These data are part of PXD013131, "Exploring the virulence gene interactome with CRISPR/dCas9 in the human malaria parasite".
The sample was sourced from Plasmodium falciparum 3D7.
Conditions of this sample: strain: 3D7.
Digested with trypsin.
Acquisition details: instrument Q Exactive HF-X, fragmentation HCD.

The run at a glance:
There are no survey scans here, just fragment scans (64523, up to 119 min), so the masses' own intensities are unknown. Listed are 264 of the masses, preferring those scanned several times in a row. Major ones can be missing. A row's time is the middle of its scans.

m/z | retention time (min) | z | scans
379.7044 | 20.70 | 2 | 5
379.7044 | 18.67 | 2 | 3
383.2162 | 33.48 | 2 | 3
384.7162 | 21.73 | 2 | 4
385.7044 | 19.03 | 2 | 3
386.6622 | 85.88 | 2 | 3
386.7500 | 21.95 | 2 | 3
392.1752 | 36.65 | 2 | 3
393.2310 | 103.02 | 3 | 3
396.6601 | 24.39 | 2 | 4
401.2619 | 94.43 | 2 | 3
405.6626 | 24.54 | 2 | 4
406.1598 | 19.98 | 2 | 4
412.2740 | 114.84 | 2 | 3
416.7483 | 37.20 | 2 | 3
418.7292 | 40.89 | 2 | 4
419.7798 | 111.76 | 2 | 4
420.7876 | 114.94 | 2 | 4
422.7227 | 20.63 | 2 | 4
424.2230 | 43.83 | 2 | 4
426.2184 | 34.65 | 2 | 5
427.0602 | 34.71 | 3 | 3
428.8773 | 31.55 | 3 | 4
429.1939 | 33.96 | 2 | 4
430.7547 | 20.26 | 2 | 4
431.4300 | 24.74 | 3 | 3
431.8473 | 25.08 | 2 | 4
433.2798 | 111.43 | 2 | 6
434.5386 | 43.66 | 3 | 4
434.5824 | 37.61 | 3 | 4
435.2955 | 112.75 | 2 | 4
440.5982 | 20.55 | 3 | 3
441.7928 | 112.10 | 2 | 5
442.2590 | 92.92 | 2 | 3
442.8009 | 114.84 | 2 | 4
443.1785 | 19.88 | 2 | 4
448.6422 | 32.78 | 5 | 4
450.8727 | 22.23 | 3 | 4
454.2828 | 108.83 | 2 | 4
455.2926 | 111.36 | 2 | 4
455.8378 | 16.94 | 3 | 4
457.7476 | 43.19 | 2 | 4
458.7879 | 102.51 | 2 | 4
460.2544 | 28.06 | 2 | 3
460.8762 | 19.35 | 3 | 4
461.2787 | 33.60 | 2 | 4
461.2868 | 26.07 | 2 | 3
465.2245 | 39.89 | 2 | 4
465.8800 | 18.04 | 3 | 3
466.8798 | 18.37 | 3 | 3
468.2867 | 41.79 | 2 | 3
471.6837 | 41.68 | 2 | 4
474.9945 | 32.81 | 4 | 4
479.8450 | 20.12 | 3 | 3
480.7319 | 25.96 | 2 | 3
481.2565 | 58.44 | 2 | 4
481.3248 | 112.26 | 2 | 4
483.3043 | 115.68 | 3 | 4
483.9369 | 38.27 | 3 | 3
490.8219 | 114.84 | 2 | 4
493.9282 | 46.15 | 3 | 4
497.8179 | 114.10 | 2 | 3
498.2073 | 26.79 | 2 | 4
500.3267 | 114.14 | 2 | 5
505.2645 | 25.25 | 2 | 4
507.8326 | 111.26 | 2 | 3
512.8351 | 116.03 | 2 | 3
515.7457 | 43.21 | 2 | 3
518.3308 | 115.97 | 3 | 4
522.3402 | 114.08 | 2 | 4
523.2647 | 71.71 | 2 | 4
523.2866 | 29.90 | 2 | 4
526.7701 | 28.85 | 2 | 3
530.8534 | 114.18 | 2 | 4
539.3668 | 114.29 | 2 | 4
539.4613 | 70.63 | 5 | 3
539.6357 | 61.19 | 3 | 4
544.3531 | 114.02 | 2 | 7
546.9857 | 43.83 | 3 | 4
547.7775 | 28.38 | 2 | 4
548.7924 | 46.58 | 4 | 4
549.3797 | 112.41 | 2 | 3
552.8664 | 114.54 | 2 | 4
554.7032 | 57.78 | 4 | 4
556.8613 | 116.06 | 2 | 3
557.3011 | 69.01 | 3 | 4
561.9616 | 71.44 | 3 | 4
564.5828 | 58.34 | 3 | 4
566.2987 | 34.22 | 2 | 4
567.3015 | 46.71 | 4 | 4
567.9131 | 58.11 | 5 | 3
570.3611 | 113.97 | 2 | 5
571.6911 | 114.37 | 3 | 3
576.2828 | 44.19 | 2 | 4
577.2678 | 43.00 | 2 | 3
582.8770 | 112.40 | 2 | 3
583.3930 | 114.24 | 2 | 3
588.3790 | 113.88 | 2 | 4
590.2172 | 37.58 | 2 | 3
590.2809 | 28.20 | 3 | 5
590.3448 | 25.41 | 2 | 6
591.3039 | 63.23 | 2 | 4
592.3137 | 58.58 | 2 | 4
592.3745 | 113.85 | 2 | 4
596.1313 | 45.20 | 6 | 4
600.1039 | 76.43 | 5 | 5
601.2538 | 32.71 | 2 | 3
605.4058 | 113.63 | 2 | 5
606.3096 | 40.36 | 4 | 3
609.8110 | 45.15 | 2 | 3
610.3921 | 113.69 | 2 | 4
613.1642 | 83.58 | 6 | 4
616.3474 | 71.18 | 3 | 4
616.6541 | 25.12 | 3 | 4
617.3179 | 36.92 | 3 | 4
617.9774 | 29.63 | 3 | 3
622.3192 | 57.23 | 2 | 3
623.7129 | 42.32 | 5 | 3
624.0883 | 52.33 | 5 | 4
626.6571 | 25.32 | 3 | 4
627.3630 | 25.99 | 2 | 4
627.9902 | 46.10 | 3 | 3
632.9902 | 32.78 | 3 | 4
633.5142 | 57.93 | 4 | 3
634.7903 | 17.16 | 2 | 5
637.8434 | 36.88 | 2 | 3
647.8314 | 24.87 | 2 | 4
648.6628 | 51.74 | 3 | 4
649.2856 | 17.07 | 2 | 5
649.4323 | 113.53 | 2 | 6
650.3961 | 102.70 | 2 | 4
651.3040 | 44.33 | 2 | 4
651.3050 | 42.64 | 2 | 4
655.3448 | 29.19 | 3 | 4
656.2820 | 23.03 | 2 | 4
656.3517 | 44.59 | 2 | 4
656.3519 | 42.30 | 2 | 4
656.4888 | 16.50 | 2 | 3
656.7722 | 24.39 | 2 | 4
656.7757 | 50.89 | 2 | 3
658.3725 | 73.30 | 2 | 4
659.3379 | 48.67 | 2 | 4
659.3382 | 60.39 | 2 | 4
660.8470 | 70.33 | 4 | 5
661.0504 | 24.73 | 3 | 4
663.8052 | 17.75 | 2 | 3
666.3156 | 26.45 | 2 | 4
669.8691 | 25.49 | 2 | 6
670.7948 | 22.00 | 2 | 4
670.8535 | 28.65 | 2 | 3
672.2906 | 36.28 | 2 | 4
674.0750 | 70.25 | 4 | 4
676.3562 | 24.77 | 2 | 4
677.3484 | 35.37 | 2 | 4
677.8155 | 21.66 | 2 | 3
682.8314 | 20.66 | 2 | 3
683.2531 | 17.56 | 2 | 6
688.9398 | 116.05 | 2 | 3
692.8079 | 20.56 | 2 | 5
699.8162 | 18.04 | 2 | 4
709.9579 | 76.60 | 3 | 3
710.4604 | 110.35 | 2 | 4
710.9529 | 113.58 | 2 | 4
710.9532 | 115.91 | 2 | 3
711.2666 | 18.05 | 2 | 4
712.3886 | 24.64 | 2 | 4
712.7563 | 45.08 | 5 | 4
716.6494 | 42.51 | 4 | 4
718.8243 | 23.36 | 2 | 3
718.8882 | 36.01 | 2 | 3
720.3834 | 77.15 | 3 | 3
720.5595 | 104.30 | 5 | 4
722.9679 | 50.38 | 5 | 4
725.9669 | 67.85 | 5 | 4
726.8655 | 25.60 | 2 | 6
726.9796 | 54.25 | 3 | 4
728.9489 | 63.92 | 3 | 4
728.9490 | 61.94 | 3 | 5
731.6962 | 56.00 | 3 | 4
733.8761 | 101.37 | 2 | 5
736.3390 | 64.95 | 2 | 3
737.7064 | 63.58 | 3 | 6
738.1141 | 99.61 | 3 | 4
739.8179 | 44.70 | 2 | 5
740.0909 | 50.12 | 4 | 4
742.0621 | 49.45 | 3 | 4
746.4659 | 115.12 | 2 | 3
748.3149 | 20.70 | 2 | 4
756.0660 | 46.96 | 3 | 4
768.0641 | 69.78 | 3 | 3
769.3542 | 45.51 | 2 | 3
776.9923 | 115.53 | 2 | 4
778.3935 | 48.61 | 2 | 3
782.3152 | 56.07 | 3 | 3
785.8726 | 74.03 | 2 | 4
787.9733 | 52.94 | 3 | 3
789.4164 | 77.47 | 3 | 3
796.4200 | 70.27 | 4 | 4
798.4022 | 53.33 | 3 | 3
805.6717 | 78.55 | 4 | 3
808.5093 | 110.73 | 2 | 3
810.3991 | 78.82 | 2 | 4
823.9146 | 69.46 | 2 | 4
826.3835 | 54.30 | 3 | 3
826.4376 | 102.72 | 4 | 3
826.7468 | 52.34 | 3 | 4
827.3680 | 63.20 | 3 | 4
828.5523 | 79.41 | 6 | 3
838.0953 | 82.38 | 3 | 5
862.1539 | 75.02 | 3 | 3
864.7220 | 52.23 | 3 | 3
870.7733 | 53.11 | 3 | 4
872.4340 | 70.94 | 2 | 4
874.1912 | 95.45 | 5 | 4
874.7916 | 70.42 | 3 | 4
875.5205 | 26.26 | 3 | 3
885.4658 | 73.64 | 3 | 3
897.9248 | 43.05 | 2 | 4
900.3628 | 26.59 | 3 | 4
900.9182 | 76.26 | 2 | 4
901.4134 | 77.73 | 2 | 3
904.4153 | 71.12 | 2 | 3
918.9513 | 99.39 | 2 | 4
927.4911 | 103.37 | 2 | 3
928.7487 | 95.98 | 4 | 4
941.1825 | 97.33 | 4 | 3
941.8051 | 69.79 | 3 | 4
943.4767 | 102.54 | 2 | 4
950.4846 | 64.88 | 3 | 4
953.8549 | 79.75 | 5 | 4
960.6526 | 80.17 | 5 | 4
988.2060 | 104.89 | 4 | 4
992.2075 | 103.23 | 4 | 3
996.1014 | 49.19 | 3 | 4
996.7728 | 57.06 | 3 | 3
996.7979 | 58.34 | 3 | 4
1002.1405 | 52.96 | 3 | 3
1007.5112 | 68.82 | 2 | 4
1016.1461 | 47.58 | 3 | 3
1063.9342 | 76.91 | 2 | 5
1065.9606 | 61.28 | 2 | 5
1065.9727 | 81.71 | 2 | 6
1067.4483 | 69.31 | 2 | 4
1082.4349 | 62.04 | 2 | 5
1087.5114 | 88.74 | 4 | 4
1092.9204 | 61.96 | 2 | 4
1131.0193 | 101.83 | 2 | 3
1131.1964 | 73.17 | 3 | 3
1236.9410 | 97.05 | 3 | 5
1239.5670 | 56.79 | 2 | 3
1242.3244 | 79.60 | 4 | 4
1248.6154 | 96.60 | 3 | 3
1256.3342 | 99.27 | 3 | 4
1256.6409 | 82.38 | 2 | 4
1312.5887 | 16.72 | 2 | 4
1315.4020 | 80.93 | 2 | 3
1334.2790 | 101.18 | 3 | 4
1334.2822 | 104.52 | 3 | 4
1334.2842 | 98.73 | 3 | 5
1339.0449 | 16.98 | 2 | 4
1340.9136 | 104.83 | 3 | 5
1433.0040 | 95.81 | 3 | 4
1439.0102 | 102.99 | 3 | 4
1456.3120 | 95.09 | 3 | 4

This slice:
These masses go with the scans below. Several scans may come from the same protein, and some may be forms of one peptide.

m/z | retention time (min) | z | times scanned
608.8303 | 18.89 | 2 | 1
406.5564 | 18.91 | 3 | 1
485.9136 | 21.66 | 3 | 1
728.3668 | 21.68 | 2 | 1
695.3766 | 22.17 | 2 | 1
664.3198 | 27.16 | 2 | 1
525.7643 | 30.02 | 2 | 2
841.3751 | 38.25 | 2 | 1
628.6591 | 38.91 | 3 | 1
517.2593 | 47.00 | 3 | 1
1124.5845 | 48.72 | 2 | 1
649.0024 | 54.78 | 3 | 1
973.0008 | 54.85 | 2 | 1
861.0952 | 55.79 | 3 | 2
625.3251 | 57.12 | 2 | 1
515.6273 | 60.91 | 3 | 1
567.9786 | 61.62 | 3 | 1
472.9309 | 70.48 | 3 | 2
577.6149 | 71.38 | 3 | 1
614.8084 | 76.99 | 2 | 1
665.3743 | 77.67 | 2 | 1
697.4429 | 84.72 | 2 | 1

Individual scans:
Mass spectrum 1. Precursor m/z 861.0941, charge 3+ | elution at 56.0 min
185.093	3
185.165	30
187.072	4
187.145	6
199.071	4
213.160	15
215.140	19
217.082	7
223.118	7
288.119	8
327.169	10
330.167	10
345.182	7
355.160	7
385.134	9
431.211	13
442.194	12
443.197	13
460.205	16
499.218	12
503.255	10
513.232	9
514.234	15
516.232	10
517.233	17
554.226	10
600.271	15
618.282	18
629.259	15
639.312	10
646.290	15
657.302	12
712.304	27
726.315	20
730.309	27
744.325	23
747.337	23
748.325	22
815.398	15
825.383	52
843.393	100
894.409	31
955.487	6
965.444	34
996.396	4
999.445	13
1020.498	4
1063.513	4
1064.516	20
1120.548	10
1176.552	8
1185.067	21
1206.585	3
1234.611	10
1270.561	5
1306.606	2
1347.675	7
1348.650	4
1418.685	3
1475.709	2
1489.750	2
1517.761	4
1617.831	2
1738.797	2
What each peak is:
* 185.17 = a2
* 213.16 = b2
* 514.23 = y4-H2O
* 629.26 = y5-NH3
* 646.29 = y5
* 712.30 = b7-NH3
* 730.31 = y6-NH3
* 747.34 = y6
* 894.41 = y7
* 955.49 = y17(2+)
* 965.44 = y8
* 1063.51 = y19(2+)
* 1064.52 = y9
* 1120.55 = y20(2+)
* 1176.55 = y21-NH3(2+)
* 1185.07 = y21(2+)
* 1234.61 = b11
* 1347.68 = y12
* 1418.69 = b13
* 1517.76 = b14
Likeliest peptide: VIENSEGFRTTPSVVAFTNDNQR [almost certain]
Protein: Heat shock protein 70 (PF3D7_1134000, Q8II24)

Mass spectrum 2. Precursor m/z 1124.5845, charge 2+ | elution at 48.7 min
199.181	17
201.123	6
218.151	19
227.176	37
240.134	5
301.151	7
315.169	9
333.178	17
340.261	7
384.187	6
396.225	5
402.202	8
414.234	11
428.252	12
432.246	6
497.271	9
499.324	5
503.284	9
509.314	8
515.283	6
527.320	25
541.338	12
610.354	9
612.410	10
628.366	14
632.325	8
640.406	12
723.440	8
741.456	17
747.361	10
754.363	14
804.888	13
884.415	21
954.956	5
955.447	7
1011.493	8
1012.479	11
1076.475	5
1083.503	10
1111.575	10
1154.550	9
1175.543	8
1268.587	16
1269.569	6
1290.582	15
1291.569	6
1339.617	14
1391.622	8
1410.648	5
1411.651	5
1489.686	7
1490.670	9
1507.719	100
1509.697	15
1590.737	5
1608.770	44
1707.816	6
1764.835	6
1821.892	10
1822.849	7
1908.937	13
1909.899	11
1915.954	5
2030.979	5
What each peak is:
* 240.13 = b2-H2O
* 315.17 = b3
* 428.25 = b4
* 541.34 = b5
* 612.41 = a6
* 632.33 = y5
* 640.41 = b6
* 804.89 = y13(2+)
* 1590.74 = y13-H2O
* 1608.77 = y13
* 1707.82 = y14
Likeliest peptide: EKGLLVLM(diox)YHADLTNDQKK [less likely]
Protein: DNA 3'-5' helicase (PF3D7_1429900, Q8ILG5), if the peptide is right

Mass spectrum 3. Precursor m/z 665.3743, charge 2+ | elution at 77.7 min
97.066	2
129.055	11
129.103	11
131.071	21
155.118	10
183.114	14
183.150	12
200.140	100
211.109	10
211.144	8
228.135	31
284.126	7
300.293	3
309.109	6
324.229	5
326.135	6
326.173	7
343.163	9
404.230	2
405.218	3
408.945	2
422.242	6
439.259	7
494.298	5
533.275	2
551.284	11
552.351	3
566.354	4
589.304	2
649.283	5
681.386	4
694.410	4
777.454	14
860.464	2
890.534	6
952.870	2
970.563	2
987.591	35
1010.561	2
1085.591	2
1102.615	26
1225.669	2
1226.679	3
What each peak is:
* 129.10 = y1-H2O
* 183.15 = internal PL-CO
* 200.14 = a2
* 211.11 = b2-NH3
* 211.14 = internal PL
* 228.14 = b2
* 324.23 = internal PLL
* 326.14 = b3-NH3
* 326.17 = internal IDP
* 343.16 = b3
* 404.23 = y3-H2O
* 405.22 = y3-NH3
* 422.24 = y3
* 439.26 = internal IDPL
* 494.30 = y8(2+)
* 533.28 = y4-H2O
* 551.28 = y4
* 566.35 = internal PLLLE
* 777.45 = y6
* 890.53 = y7
* 970.56 = y8-NH3
* 987.59 = y8
* 1085.59 = y9-NH3
* 1102.62 = y9
Likeliest peptide: NIDPLLLEQFK [almost certain]
Protein: 40S ribosomal protein S8 (PF3D7_1408600, Q8IM10)

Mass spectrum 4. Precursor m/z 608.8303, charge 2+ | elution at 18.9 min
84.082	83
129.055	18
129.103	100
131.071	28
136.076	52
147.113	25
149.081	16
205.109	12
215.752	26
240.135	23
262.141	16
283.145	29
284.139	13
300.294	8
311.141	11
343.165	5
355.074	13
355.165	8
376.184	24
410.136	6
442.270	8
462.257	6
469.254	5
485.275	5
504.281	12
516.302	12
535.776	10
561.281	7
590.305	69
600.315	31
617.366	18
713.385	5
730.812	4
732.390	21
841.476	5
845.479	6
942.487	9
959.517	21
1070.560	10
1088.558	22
What each peak is:
* 84.08 = immonium K-NH3
* 129.10 = y1-H2O
* 147.11 = y1
* 240.14 = b2-H2O
* 262.14 = y2
* 343.17 = internal NID
* 355.17 = b3-NH3
* 376.18 = y3
* 469.25 = b8-H2O(2+)
* 485.28 = b4
* 504.28 = y4
* 535.78 = b9(2+)
* 600.32 = parent-NH3(2+)
* 617.37 = y5
* 713.39 = b6
* 732.39 = y6
* 841.48 = b7
* 845.48 = y7
* 942.49 = y8-NH3
* 959.52 = y8
* 1070.56 = b9
* 1088.56 = y9
Likeliest peptide: KENIDLKNDK [almost certain]
Protein: Heat shock protein 70 (PF3D7_1134000, Q8II24)

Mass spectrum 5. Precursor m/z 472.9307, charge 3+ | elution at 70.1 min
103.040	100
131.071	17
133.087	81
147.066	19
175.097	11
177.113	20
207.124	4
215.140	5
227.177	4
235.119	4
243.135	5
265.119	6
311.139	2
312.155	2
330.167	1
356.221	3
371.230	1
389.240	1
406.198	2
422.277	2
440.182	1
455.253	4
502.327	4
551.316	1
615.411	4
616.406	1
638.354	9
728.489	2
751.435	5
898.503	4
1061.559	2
What each peak is:
* 227.18 = b2
* 356.22 = b3
* 422.28 = y3
* 551.32 = y4
* 638.35 = y5
* 751.44 = y6
* 898.50 = y7
* 1061.56 = y8
Likeliest peptide: ILEYFISEFKK [highly likely]
Protein: Heat shock protein 70 (PF3D7_1134000, Q8II24)

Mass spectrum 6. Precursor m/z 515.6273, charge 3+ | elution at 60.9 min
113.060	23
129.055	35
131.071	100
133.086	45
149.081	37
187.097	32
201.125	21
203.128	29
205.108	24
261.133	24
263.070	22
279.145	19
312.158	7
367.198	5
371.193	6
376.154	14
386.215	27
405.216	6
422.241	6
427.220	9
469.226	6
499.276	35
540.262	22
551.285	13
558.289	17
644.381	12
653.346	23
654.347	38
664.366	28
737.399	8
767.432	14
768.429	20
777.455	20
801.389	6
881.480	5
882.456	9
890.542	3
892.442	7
Relative to scan 3, the neutral mass is about 215.13 Da heavier. Recurring here: scan 3's y3, y4, y6 and y7. Shifted by that mass: scan 3's b3 to 558.29 (b5 here).
What each peak is:
* 405.22 = y3-NH3
* 422.24 = y3
* 551.29 = y4
* 558.29 = b5
* 664.37 = y5
* 768.43 = b7
* 777.46 = y6
* 890.54 = y7
Likeliest peptide: SKNIDPLLLEQFK [highly likely]
Protein: 40S ribosomal protein S8 (PF3D7_1408600, Q8IM10)

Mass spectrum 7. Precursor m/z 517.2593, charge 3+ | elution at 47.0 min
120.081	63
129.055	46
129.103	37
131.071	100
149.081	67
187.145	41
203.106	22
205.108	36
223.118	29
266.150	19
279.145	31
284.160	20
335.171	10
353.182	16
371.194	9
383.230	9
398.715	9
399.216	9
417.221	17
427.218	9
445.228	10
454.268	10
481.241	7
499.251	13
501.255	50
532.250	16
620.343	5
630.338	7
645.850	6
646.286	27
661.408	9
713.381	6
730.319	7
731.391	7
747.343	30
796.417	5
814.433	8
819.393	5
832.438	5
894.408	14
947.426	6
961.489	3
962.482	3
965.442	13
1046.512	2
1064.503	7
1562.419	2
Against scan 1, the neutral mass is about 1031.50 Da lighter. Shared peaks include scan 1's y5, y6, y7, y8 and y9. Moved by the same mass: that scan's b11 to 203.11 (b2 here).
What each peak is:
* 120.08 = immonium F
* 203.11 = b2
* 266.15 = internal PSV-H2O
* 284.16 = internal PSV
* 383.23 = internal PSVV
* 417.22 = y3
* 454.27 = internal PSVVA
* 532.25 = y4
* 646.29 = y5
* 730.32 = y6-NH3
* 747.34 = y6
* 894.41 = y7
* 947.43 = y8-H2O
* 965.44 = y8
* 1046.51 = y9-H2O
* 1064.50 = y9
Likeliest peptide: TTPSVVAFTNDNQR [almost certain]
Protein: Heat shock protein 70 (PF3D7_1134000, Q8II24)

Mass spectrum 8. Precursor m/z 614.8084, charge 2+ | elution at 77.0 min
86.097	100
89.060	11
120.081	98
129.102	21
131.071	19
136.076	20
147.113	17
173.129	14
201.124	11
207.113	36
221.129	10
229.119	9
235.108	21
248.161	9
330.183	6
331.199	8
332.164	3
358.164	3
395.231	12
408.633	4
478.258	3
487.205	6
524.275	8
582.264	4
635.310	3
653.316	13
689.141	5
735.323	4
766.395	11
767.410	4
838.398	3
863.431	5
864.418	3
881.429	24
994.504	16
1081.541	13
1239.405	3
What each peak is:
* 86.10 = immonium L/I
* 120.08 = immonium F
* 129.10 = y1-H2O
* 147.11 = y1
* 173.13 = internal SI-CO
* 201.12 = internal SI
* 207.11 = a2
* 229.12 = internal ID
* 235.11 = b2
* 248.16 = y2
* 330.18 = b3-H2O
* 358.16 = internal DIE
* 395.23 = y3
* 487.21 = internal DIEE
* 524.28 = y4
* 635.31 = y5-H2O
* 653.32 = y5
* 766.40 = y6
* 881.43 = y7
* 994.50 = y8
* 1081.54 = y9
Likeliest peptide: FSIDIEEFTK [almost certain]
Protein: Eukaryotic translation initiation factor 3 subunit A (PF3D7_1212700, Q8I5S6)

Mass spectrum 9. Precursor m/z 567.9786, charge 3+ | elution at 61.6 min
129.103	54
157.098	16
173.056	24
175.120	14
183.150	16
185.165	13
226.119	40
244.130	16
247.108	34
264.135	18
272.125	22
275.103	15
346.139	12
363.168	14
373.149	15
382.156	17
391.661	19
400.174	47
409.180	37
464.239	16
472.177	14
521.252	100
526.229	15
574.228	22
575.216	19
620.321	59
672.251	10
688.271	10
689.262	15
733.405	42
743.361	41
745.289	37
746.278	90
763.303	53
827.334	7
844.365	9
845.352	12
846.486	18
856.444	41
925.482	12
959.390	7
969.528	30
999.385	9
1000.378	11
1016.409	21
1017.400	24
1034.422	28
What each peak is:
* 175.12 = y1
* 521.25 = y5
* 620.32 = y6
* 733.41 = y7
* 743.36 = b6
* 846.49 = y8
* 856.44 = b7
* 969.53 = b8
Likeliest peptide: KEEINEIILVGGMTR [highly likely]
Protein: Heat shock protein 70 (PF3D7_1134000, Q8II24)

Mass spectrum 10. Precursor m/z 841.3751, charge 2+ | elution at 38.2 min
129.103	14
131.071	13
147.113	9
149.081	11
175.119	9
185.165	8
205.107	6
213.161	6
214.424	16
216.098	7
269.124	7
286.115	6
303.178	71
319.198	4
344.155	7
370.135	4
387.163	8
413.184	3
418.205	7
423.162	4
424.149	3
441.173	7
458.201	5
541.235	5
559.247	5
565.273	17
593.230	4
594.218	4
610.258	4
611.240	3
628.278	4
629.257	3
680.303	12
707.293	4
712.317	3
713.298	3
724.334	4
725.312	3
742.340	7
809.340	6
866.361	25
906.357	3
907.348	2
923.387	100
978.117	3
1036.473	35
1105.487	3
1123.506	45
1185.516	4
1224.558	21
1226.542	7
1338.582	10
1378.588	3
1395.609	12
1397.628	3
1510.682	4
What each peak is:
* 175.12 = y1
* 216.10 = internal TN
* 269.12 = b3-H2O
* 286.12 = internal NGN
* 303.18 = y2
* 344.16 = b4
* 387.16 = internal TNGN
* 418.21 = y3
* 441.17 = b5-NH3
* 458.20 = b5
* 541.24 = b6-H2O
* 559.25 = b6
* 565.27 = y4
* 628.28 = b7-H2O
* 629.26 = b7-NH3
* 680.30 = y5
* 742.34 = b8-NH3
* 809.34 = y6
* 866.36 = y7
* 906.36 = y8-NH3
* 923.39 = y8
* 1036.47 = y9
* 1105.49 = y10-H2O
* 1123.51 = y10
* 1224.56 = y11
* 1338.58 = y12
* 1378.59 = y13-NH3
* 1395.61 = y13
Likeliest peptide: ATNGNTSLGGEDFDQR [almost certain]
Protein: Heat shock protein 70 (PF3D7_1134000, Q8II24)

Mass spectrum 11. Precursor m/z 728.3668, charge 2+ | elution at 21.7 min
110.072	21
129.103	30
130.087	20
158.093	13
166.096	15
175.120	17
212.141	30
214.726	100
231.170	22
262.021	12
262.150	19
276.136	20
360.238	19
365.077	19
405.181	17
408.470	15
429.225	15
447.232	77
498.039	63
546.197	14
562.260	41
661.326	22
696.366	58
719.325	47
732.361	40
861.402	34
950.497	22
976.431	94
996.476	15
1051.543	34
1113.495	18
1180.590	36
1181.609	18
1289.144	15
What each peak is:
* 129.10 = y1-H2O
* 130.09 = y1-NH3
* 276.14 = b2
* 360.24 = y3
* 405.18 = b3
* 696.37 = parent-CH4SO(2+)
* 950.50 = y8
* 1051.54 = y9
* 1180.59 = y10
Likeliest peptide: M(ox)KETAENYLGRK [highly likely]
Protein: Heat shock protein 70 (PF3D7_1134000, Q8II24)

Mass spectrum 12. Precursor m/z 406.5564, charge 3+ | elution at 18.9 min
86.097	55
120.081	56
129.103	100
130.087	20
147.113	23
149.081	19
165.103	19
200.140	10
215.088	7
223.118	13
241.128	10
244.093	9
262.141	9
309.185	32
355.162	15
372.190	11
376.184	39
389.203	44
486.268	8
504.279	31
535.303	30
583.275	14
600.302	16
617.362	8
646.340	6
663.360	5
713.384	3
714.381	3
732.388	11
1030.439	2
What each peak is:
* 86.10 = immonium L/I
* 129.10 = y1-H2O
* 130.09 = y1-NH3
* 147.11 = y1
* 244.09 = internal EN
* 262.14 = y2
* 309.19 = y5(2+)
* 355.16 = b3-NH3
* 372.19 = b3
* 376.18 = y3
* 486.27 = y4-H2O
* 504.28 = y4
* 583.28 = b5-NH3
* 600.30 = b5
* 617.36 = y5
* 713.38 = b6
* 714.38 = y6-H2O
* 732.39 = y6
Likeliest peptide: KENIDLKNDK selected as M+1 [almost certain]
Protein: Heat shock protein 70 (PF3D7_1134000, Q8II24)

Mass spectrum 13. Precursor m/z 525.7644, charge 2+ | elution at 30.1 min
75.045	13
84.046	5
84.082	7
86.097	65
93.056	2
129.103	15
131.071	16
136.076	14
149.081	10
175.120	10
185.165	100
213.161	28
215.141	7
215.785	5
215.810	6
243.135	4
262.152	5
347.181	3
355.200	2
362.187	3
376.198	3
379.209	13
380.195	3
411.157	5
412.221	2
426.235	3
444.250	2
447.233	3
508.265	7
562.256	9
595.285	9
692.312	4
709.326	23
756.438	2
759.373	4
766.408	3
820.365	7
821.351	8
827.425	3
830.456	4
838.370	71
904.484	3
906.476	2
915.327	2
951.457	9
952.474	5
What each peak is:
* 84.05 = immonium E-H2O
* 86.10 = immonium L/I
* 175.12 = y1
* 185.17 = a2
* 213.16 = b2
* 215.14 = internal IE-CO
* 243.14 = internal IE
* 362.19 = y3-NH3
* 379.21 = y3
* 595.29 = y5
* 692.31 = y6-NH3
* 709.33 = y6
* 820.37 = y7-H2O
* 821.35 = y7-NH3
* 838.37 = y7
* 951.46 = y8
Likeliest peptide: VIENSEGFR [almost certain]
Protein: Heat shock protein 70 (PF3D7_1134000, Q8II24)

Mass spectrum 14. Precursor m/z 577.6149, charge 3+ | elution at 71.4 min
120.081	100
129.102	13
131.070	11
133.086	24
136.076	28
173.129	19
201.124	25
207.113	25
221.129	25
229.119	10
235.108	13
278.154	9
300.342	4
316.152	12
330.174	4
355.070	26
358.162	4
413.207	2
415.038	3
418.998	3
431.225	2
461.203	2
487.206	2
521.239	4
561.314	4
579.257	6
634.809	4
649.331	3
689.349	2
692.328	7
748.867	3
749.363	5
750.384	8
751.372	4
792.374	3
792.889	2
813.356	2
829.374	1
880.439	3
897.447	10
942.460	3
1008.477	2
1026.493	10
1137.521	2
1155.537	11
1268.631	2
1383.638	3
Compared with scan 8, the neutral mass is about 502.22 Da heavier. The peaks in common include that scan's b2. Shifted by that mass: that scan's y1 to 649.33 (y5 here), y2 to 750.38 (y6 here), y3 to 897.45 (y7 here), y4 to 1026.49 (y8 here), y5 to 1155.54 (y9 here).
What each peak is:
* 120.08 = immonium F
* 129.10 = y1-H2O
* 173.13 = internal SI-CO
* 201.12 = internal SI
* 207.11 = a2
* 229.12 = internal ID
* 235.11 = b2
* 278.15 = y2
* 316.15 = internal SID
* 358.16 = internal DIE
* 487.21 = internal DIEE
* 521.24 = y4
* 634.81 = y10(2+)
* 649.33 = y5
* 692.33 = y11(2+)
* 748.87 = y12(2+)
* 749.36 = y12(2+)+i
* 750.38 = y6
* 792.37 = y13(2+)
* 880.44 = y7-NH3
* 897.45 = y7
* 1008.48 = y8-H2O
* 1026.49 = y8
* 1137.52 = y9-H2O
* 1155.54 = y9
* 1268.63 = y10
* 1383.64 = y11
Likeliest peptide: FSIDIEEFTKNEMK [almost certain]
Protein: Eukaryotic translation initiation factor 3 subunit A (PF3D7_1212700, Q8I5S6)

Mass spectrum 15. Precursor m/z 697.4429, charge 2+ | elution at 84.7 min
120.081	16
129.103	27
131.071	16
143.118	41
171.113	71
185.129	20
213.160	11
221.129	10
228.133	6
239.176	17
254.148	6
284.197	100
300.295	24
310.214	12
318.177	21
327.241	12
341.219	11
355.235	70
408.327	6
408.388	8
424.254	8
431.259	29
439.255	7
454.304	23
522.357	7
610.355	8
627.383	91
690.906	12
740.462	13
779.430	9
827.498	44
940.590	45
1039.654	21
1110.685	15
What each peak is:
* 129.10 = y1-H2O
* 143.12 = a2
* 171.11 = b2
* 185.13 = internal LA
* 213.16 = internal VL
* 284.20 = b3
* 310.21 = internal IPV
* 318.18 = y3
* 327.24 = a4
* 355.24 = b4
* 431.26 = y4
* 454.30 = b5
* 610.36 = y6-NH3
* 627.38 = y6
* 740.46 = y7
* 827.50 = y8
* 940.59 = y9
* 1039.65 = y10
* 1110.69 = y11
Likeliest peptide: AVLAVLSIPVIGNK [almost certain]
Protein: Eukaryotic translation initiation factor 3 subunit A (PF3D7_1212700, Q8I5S6)

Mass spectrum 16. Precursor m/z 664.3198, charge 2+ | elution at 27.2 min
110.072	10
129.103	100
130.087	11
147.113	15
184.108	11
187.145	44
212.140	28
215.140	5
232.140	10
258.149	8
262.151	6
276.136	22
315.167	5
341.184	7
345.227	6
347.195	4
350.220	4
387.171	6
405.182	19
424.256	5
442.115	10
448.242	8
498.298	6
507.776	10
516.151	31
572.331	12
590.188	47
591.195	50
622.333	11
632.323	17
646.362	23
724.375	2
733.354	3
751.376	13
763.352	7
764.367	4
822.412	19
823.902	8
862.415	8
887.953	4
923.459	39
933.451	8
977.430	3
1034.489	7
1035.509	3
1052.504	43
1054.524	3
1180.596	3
Compared with scan 11, this peptide measures about 128.09 Da lighter. Recurring here: that scan's b2 and b3. Shifted by that mass: that scan's y3 to 232.14 (y2 here), y8 to 822.41 (y7 here), y9 to 923.46 (y8 here), y10 to 1052.50 (y9 here).
What each peak is:
* 212.14 = b2-CH4SO
* 232.14 = y2
* 276.14 = b2
* 341.18 = b3-CH4SO
* 345.23 = y3
* 387.17 = b3-H2O
* 405.18 = b3
* 622.33 = y5
* 632.32 = parent-CH4SO(2+)
* 751.38 = y6
* 822.41 = y7
* 923.46 = y8
* 1034.49 = y9-H2O
* 1052.50 = y9
* 1180.60 = y10
Likeliest peptide: M(ox)KETAENYLGR [almost certain]
Protein: Heat shock protein 70 (PF3D7_1134000, Q8II24)

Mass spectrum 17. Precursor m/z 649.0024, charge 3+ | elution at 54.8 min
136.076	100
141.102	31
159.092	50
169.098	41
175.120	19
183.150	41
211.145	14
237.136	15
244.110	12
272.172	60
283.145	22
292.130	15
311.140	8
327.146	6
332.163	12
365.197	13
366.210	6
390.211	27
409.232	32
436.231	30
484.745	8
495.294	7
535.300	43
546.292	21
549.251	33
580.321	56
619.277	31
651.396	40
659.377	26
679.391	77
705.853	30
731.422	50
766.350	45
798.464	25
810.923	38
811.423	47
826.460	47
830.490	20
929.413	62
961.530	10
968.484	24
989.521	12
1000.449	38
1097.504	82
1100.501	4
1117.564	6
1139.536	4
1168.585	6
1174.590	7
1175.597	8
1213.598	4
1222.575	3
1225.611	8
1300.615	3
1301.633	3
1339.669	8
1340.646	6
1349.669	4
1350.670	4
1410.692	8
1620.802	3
What each peak is:
* 136.08 = immonium Y
* 141.10 = internal PA-CO
* 169.10 = internal PA
* 175.12 = y1
* 237.14 = b2
* 283.15 = internal YF-CO
* 311.14 = internal YF
* 332.16 = internal PAY
* 365.20 = b3
* 390.21 = y3
* 436.23 = b4
* 535.30 = b5
* 549.25 = y9(2+)
* 619.28 = y5
* 705.85 = y12(2+)
* 731.42 = b7-H2O
* 766.35 = y6
* 830.49 = b8-H2O
* 929.41 = y7
* 1000.45 = y8
* 1097.50 = y9
* 1410.69 = y12
Likeliest peptide: VHQAVITVPAYFNDSQR [almost certain]
Protein: Heat shock protein 70 (PF3D7_1134000, Q8II24)

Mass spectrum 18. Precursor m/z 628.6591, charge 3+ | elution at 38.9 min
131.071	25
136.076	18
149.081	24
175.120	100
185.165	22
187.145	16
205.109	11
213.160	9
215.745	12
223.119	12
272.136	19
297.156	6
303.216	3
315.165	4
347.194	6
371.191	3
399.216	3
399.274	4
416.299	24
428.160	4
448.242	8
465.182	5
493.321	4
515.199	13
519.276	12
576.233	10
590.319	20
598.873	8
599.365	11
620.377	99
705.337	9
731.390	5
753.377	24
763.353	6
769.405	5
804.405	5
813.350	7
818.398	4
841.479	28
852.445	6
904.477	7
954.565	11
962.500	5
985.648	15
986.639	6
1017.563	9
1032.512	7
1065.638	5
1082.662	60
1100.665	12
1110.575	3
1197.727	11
What each peak is:
* 136.08 = immonium Y
* 187.15 = a2
* 347.19 = y3
* 448.24 = y4
* 519.28 = y5
* 590.32 = y6
* 731.39 = b7
* 753.38 = y7
* 769.41 = b15(2+)
* 852.45 = y8
* 1032.51 = b10
Likeliest peptide: TLKGETTTEAVYAATAEK [about even]

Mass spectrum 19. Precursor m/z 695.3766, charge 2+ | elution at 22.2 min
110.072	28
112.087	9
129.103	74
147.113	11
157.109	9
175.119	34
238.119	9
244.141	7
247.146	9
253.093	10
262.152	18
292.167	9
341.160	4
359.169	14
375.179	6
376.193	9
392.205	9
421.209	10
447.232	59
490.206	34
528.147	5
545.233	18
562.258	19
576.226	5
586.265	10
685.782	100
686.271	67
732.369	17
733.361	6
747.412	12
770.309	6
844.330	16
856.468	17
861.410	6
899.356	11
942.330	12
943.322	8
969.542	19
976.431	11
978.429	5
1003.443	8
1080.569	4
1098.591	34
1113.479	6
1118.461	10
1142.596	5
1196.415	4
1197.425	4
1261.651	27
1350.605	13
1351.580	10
What each peak is:
* 112.09 = immonium R-NH3
* 129.10 = y1-H2O
* 147.11 = y1
* 292.17 = b2
* 421.21 = b3
* 747.41 = b6
* 856.47 = y8
* 969.54 = y9
* 1080.57 = y10-H2O
* 1098.59 = y10
* 1142.60 = b10
* 1261.65 = y11
Likeliest peptide: KYELGRPPSNTK [almost certain]
Protein: 40S ribosomal protein S8 (PF3D7_1408600, Q8IM10)

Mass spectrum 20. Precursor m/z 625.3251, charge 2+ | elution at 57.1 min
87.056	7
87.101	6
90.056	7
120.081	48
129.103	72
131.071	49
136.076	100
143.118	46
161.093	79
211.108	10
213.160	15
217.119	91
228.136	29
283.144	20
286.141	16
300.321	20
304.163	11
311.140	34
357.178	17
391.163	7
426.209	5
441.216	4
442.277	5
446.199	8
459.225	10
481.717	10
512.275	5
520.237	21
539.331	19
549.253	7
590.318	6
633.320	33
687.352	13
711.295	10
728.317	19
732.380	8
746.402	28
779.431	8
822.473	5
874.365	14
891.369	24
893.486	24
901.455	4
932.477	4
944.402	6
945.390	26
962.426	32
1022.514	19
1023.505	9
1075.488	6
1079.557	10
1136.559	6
What each peak is:
* 87.06 = immonium N
* 120.08 = immonium F
* 211.11 = b2-NH3
* 228.14 = b2
* 304.16 = y2
* 357.18 = b3
* 391.16 = internal NEF
* 520.24 = y4
* 633.32 = y5
* 746.40 = y6
* 893.49 = y7
* 1022.51 = y8
* 1136.56 = y9
Likeliest peptide: LNEFLLSEER [almost certain]
Protein: histidine--tRNA ligase (PF3D7_1445100, Q8IL22)

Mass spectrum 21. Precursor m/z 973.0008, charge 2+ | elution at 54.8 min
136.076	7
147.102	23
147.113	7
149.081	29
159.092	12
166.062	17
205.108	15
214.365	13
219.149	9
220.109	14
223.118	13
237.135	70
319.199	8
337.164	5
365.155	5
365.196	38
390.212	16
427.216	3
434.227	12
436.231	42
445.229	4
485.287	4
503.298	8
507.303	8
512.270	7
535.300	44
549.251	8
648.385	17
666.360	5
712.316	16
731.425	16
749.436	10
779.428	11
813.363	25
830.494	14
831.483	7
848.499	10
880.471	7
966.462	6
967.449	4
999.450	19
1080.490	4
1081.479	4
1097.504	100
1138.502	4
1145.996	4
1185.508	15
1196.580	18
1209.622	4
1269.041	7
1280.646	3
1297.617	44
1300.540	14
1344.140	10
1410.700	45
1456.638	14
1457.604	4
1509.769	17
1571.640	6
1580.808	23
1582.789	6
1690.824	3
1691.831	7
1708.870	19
Same neutral mass as scan 17, in a different charge state and at about the same time. Recurring here: scan 17's b2, b3, b4, b5, y3, y9, y9(2+) and y12.
What each peak is:
* 136.08 = immonium Y
* 237.14 = b2
* 337.16 = internal HQA
* 365.20 = b3
* 390.21 = y3
* 436.23 = b4
* 507.30 = a5
* 535.30 = b5
* 549.25 = y9(2+)
* 648.39 = b6
* 731.43 = b7-H2O
* 749.44 = b7
* 830.49 = b8-H2O
* 831.48 = b8-NH3
* 848.50 = b8
* 1080.49 = y9-NH3
* 1097.50 = y9
* 1196.58 = y10
* 1297.62 = y11
* 1410.70 = y12
* 1509.77 = y13
* 1580.81 = y14
* 1691.83 = y15-NH3
* 1708.87 = y15
Likeliest peptide: VHQAVITVPAYFNDSQR [almost certain]
Protein: Heat shock protein 70 (PF3D7_1134000, Q8II24)

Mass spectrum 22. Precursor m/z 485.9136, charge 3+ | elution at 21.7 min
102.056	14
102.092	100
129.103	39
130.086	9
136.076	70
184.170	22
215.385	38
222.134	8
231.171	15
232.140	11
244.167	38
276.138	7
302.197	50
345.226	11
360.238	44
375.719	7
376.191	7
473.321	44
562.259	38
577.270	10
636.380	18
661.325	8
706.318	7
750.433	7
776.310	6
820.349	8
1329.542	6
Compared with scan 16, this peptide measures about 128.09 Da heavier. Shared peaks include scan 16's b2. Moved by the same mass: that scan's y2 to 360.24 (y3 here), y3 to 473.32 (y4 here), y5 to 750.43 (y6 here).
What each peak is:
* 102.06 = immonium E
* 129.10 = y1-H2O
* 130.09 = y1-NH3
* 136.08 = immonium Y
* 276.14 = b2
* 360.24 = y3
* 375.72 = y6(2+)
* 473.32 = y4
* 577.27 = b5
* 636.38 = y5
* 706.32 = b6
* 750.43 = y6
* 820.35 = b7
Likeliest peptide: M(ox)KETAENYLGRK [almost certain]
Protein: Heat shock protein 70 (PF3D7_1134000, Q8II24)

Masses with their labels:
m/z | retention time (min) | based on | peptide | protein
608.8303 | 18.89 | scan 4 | KENIDLKNDK | Heat shock protein 70 (Q8II24)
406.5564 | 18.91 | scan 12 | KENIDLKNDK selected as M+1 | Heat shock protein 70 (Q8II24)
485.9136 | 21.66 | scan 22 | M(ox)KETAENYLGRK | Heat shock protein 70 (Q8II24)
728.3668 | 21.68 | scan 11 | M(ox)KETAENYLGRK | Heat shock protein 70 (Q8II24)
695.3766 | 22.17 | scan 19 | KYELGRPPSNTK | 40S ribosomal protein S8 (Q8IM10)
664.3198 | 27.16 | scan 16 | M(ox)KETAENYLGR | Heat shock protein 70 (Q8II24)
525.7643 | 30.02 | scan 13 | VIENSEGFR | Heat shock protein 70 (Q8II24)
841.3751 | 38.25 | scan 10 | ATNGNTSLGGEDFDQR | Heat shock protein 70 (Q8II24)
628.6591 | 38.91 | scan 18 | TLKGETTTEAVYAATAEK (only a guess) | -
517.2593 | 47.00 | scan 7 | TTPSVVAFTNDNQR | Heat shock protein 70 (Q8II24)
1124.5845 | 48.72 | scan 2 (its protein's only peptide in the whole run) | EKGLLVLM(diox)YHADLTNDQKK (only a guess) | DNA 3'-5' helicase (Q8ILG5), if the peptide is right (rests on one peptide)
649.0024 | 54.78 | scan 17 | VHQAVITVPAYFNDSQR | Heat shock protein 70 (Q8II24)
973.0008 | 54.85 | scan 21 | VHQAVITVPAYFNDSQR | Heat shock protein 70 (Q8II24)
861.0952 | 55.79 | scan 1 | VIENSEGFRTTPSVVAFTNDNQR | Heat shock protein 70 (Q8II24)
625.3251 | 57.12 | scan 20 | LNEFLLSEER | histidine--tRNA ligase (Q8IL22)
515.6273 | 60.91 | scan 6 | SKNIDPLLLEQFK | 40S ribosomal protein S8 (Q8IM10)
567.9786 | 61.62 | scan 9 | KEEINEIILVGGMTR | Heat shock protein 70 (Q8II24)
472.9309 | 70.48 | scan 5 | ILEYFISEFKK | Heat shock protein 70 (Q8II24)
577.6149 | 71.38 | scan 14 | FSIDIEEFTKNEMK | Eukaryotic translation initiation factor 3 subunit A (Q8I5S6)
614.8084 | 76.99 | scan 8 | FSIDIEEFTK | Eukaryotic translation initiation factor 3 subunit A (Q8I5S6)
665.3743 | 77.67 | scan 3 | NIDPLLLEQFK | 40S ribosomal protein S8 (Q8IM10)
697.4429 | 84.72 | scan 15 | AVLAVLSIPVIGNK | Eukaryotic translation initiation factor 3 subunit A (Q8I5S6)

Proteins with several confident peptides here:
- Scans 1, 4, 5, 7, 9, 10, 11, 12, 13, 16, 17, 21 and 22: 10 peptides of Heat shock protein 70 (PF3D7_1134000, Q8II24). These scans cover residues 65-87, 162-190, 254-290 and 365-379 of its 663 residues.
- Scans 3, 6 and 19: 3 peptides of 40S ribosomal protein S8 (PF3D7_1408600, Q8IM10). These scans cover residues 26-37 and 165-177 of its 218 residues.
- Scans 8, 14 and 15: 3 peptides of Eukaryotic translation initiation factor 3 subunit A (PF3D7_1212700, Q8I5S6). These scans cover residues 442-455 and 907-920 of its 1377 residues.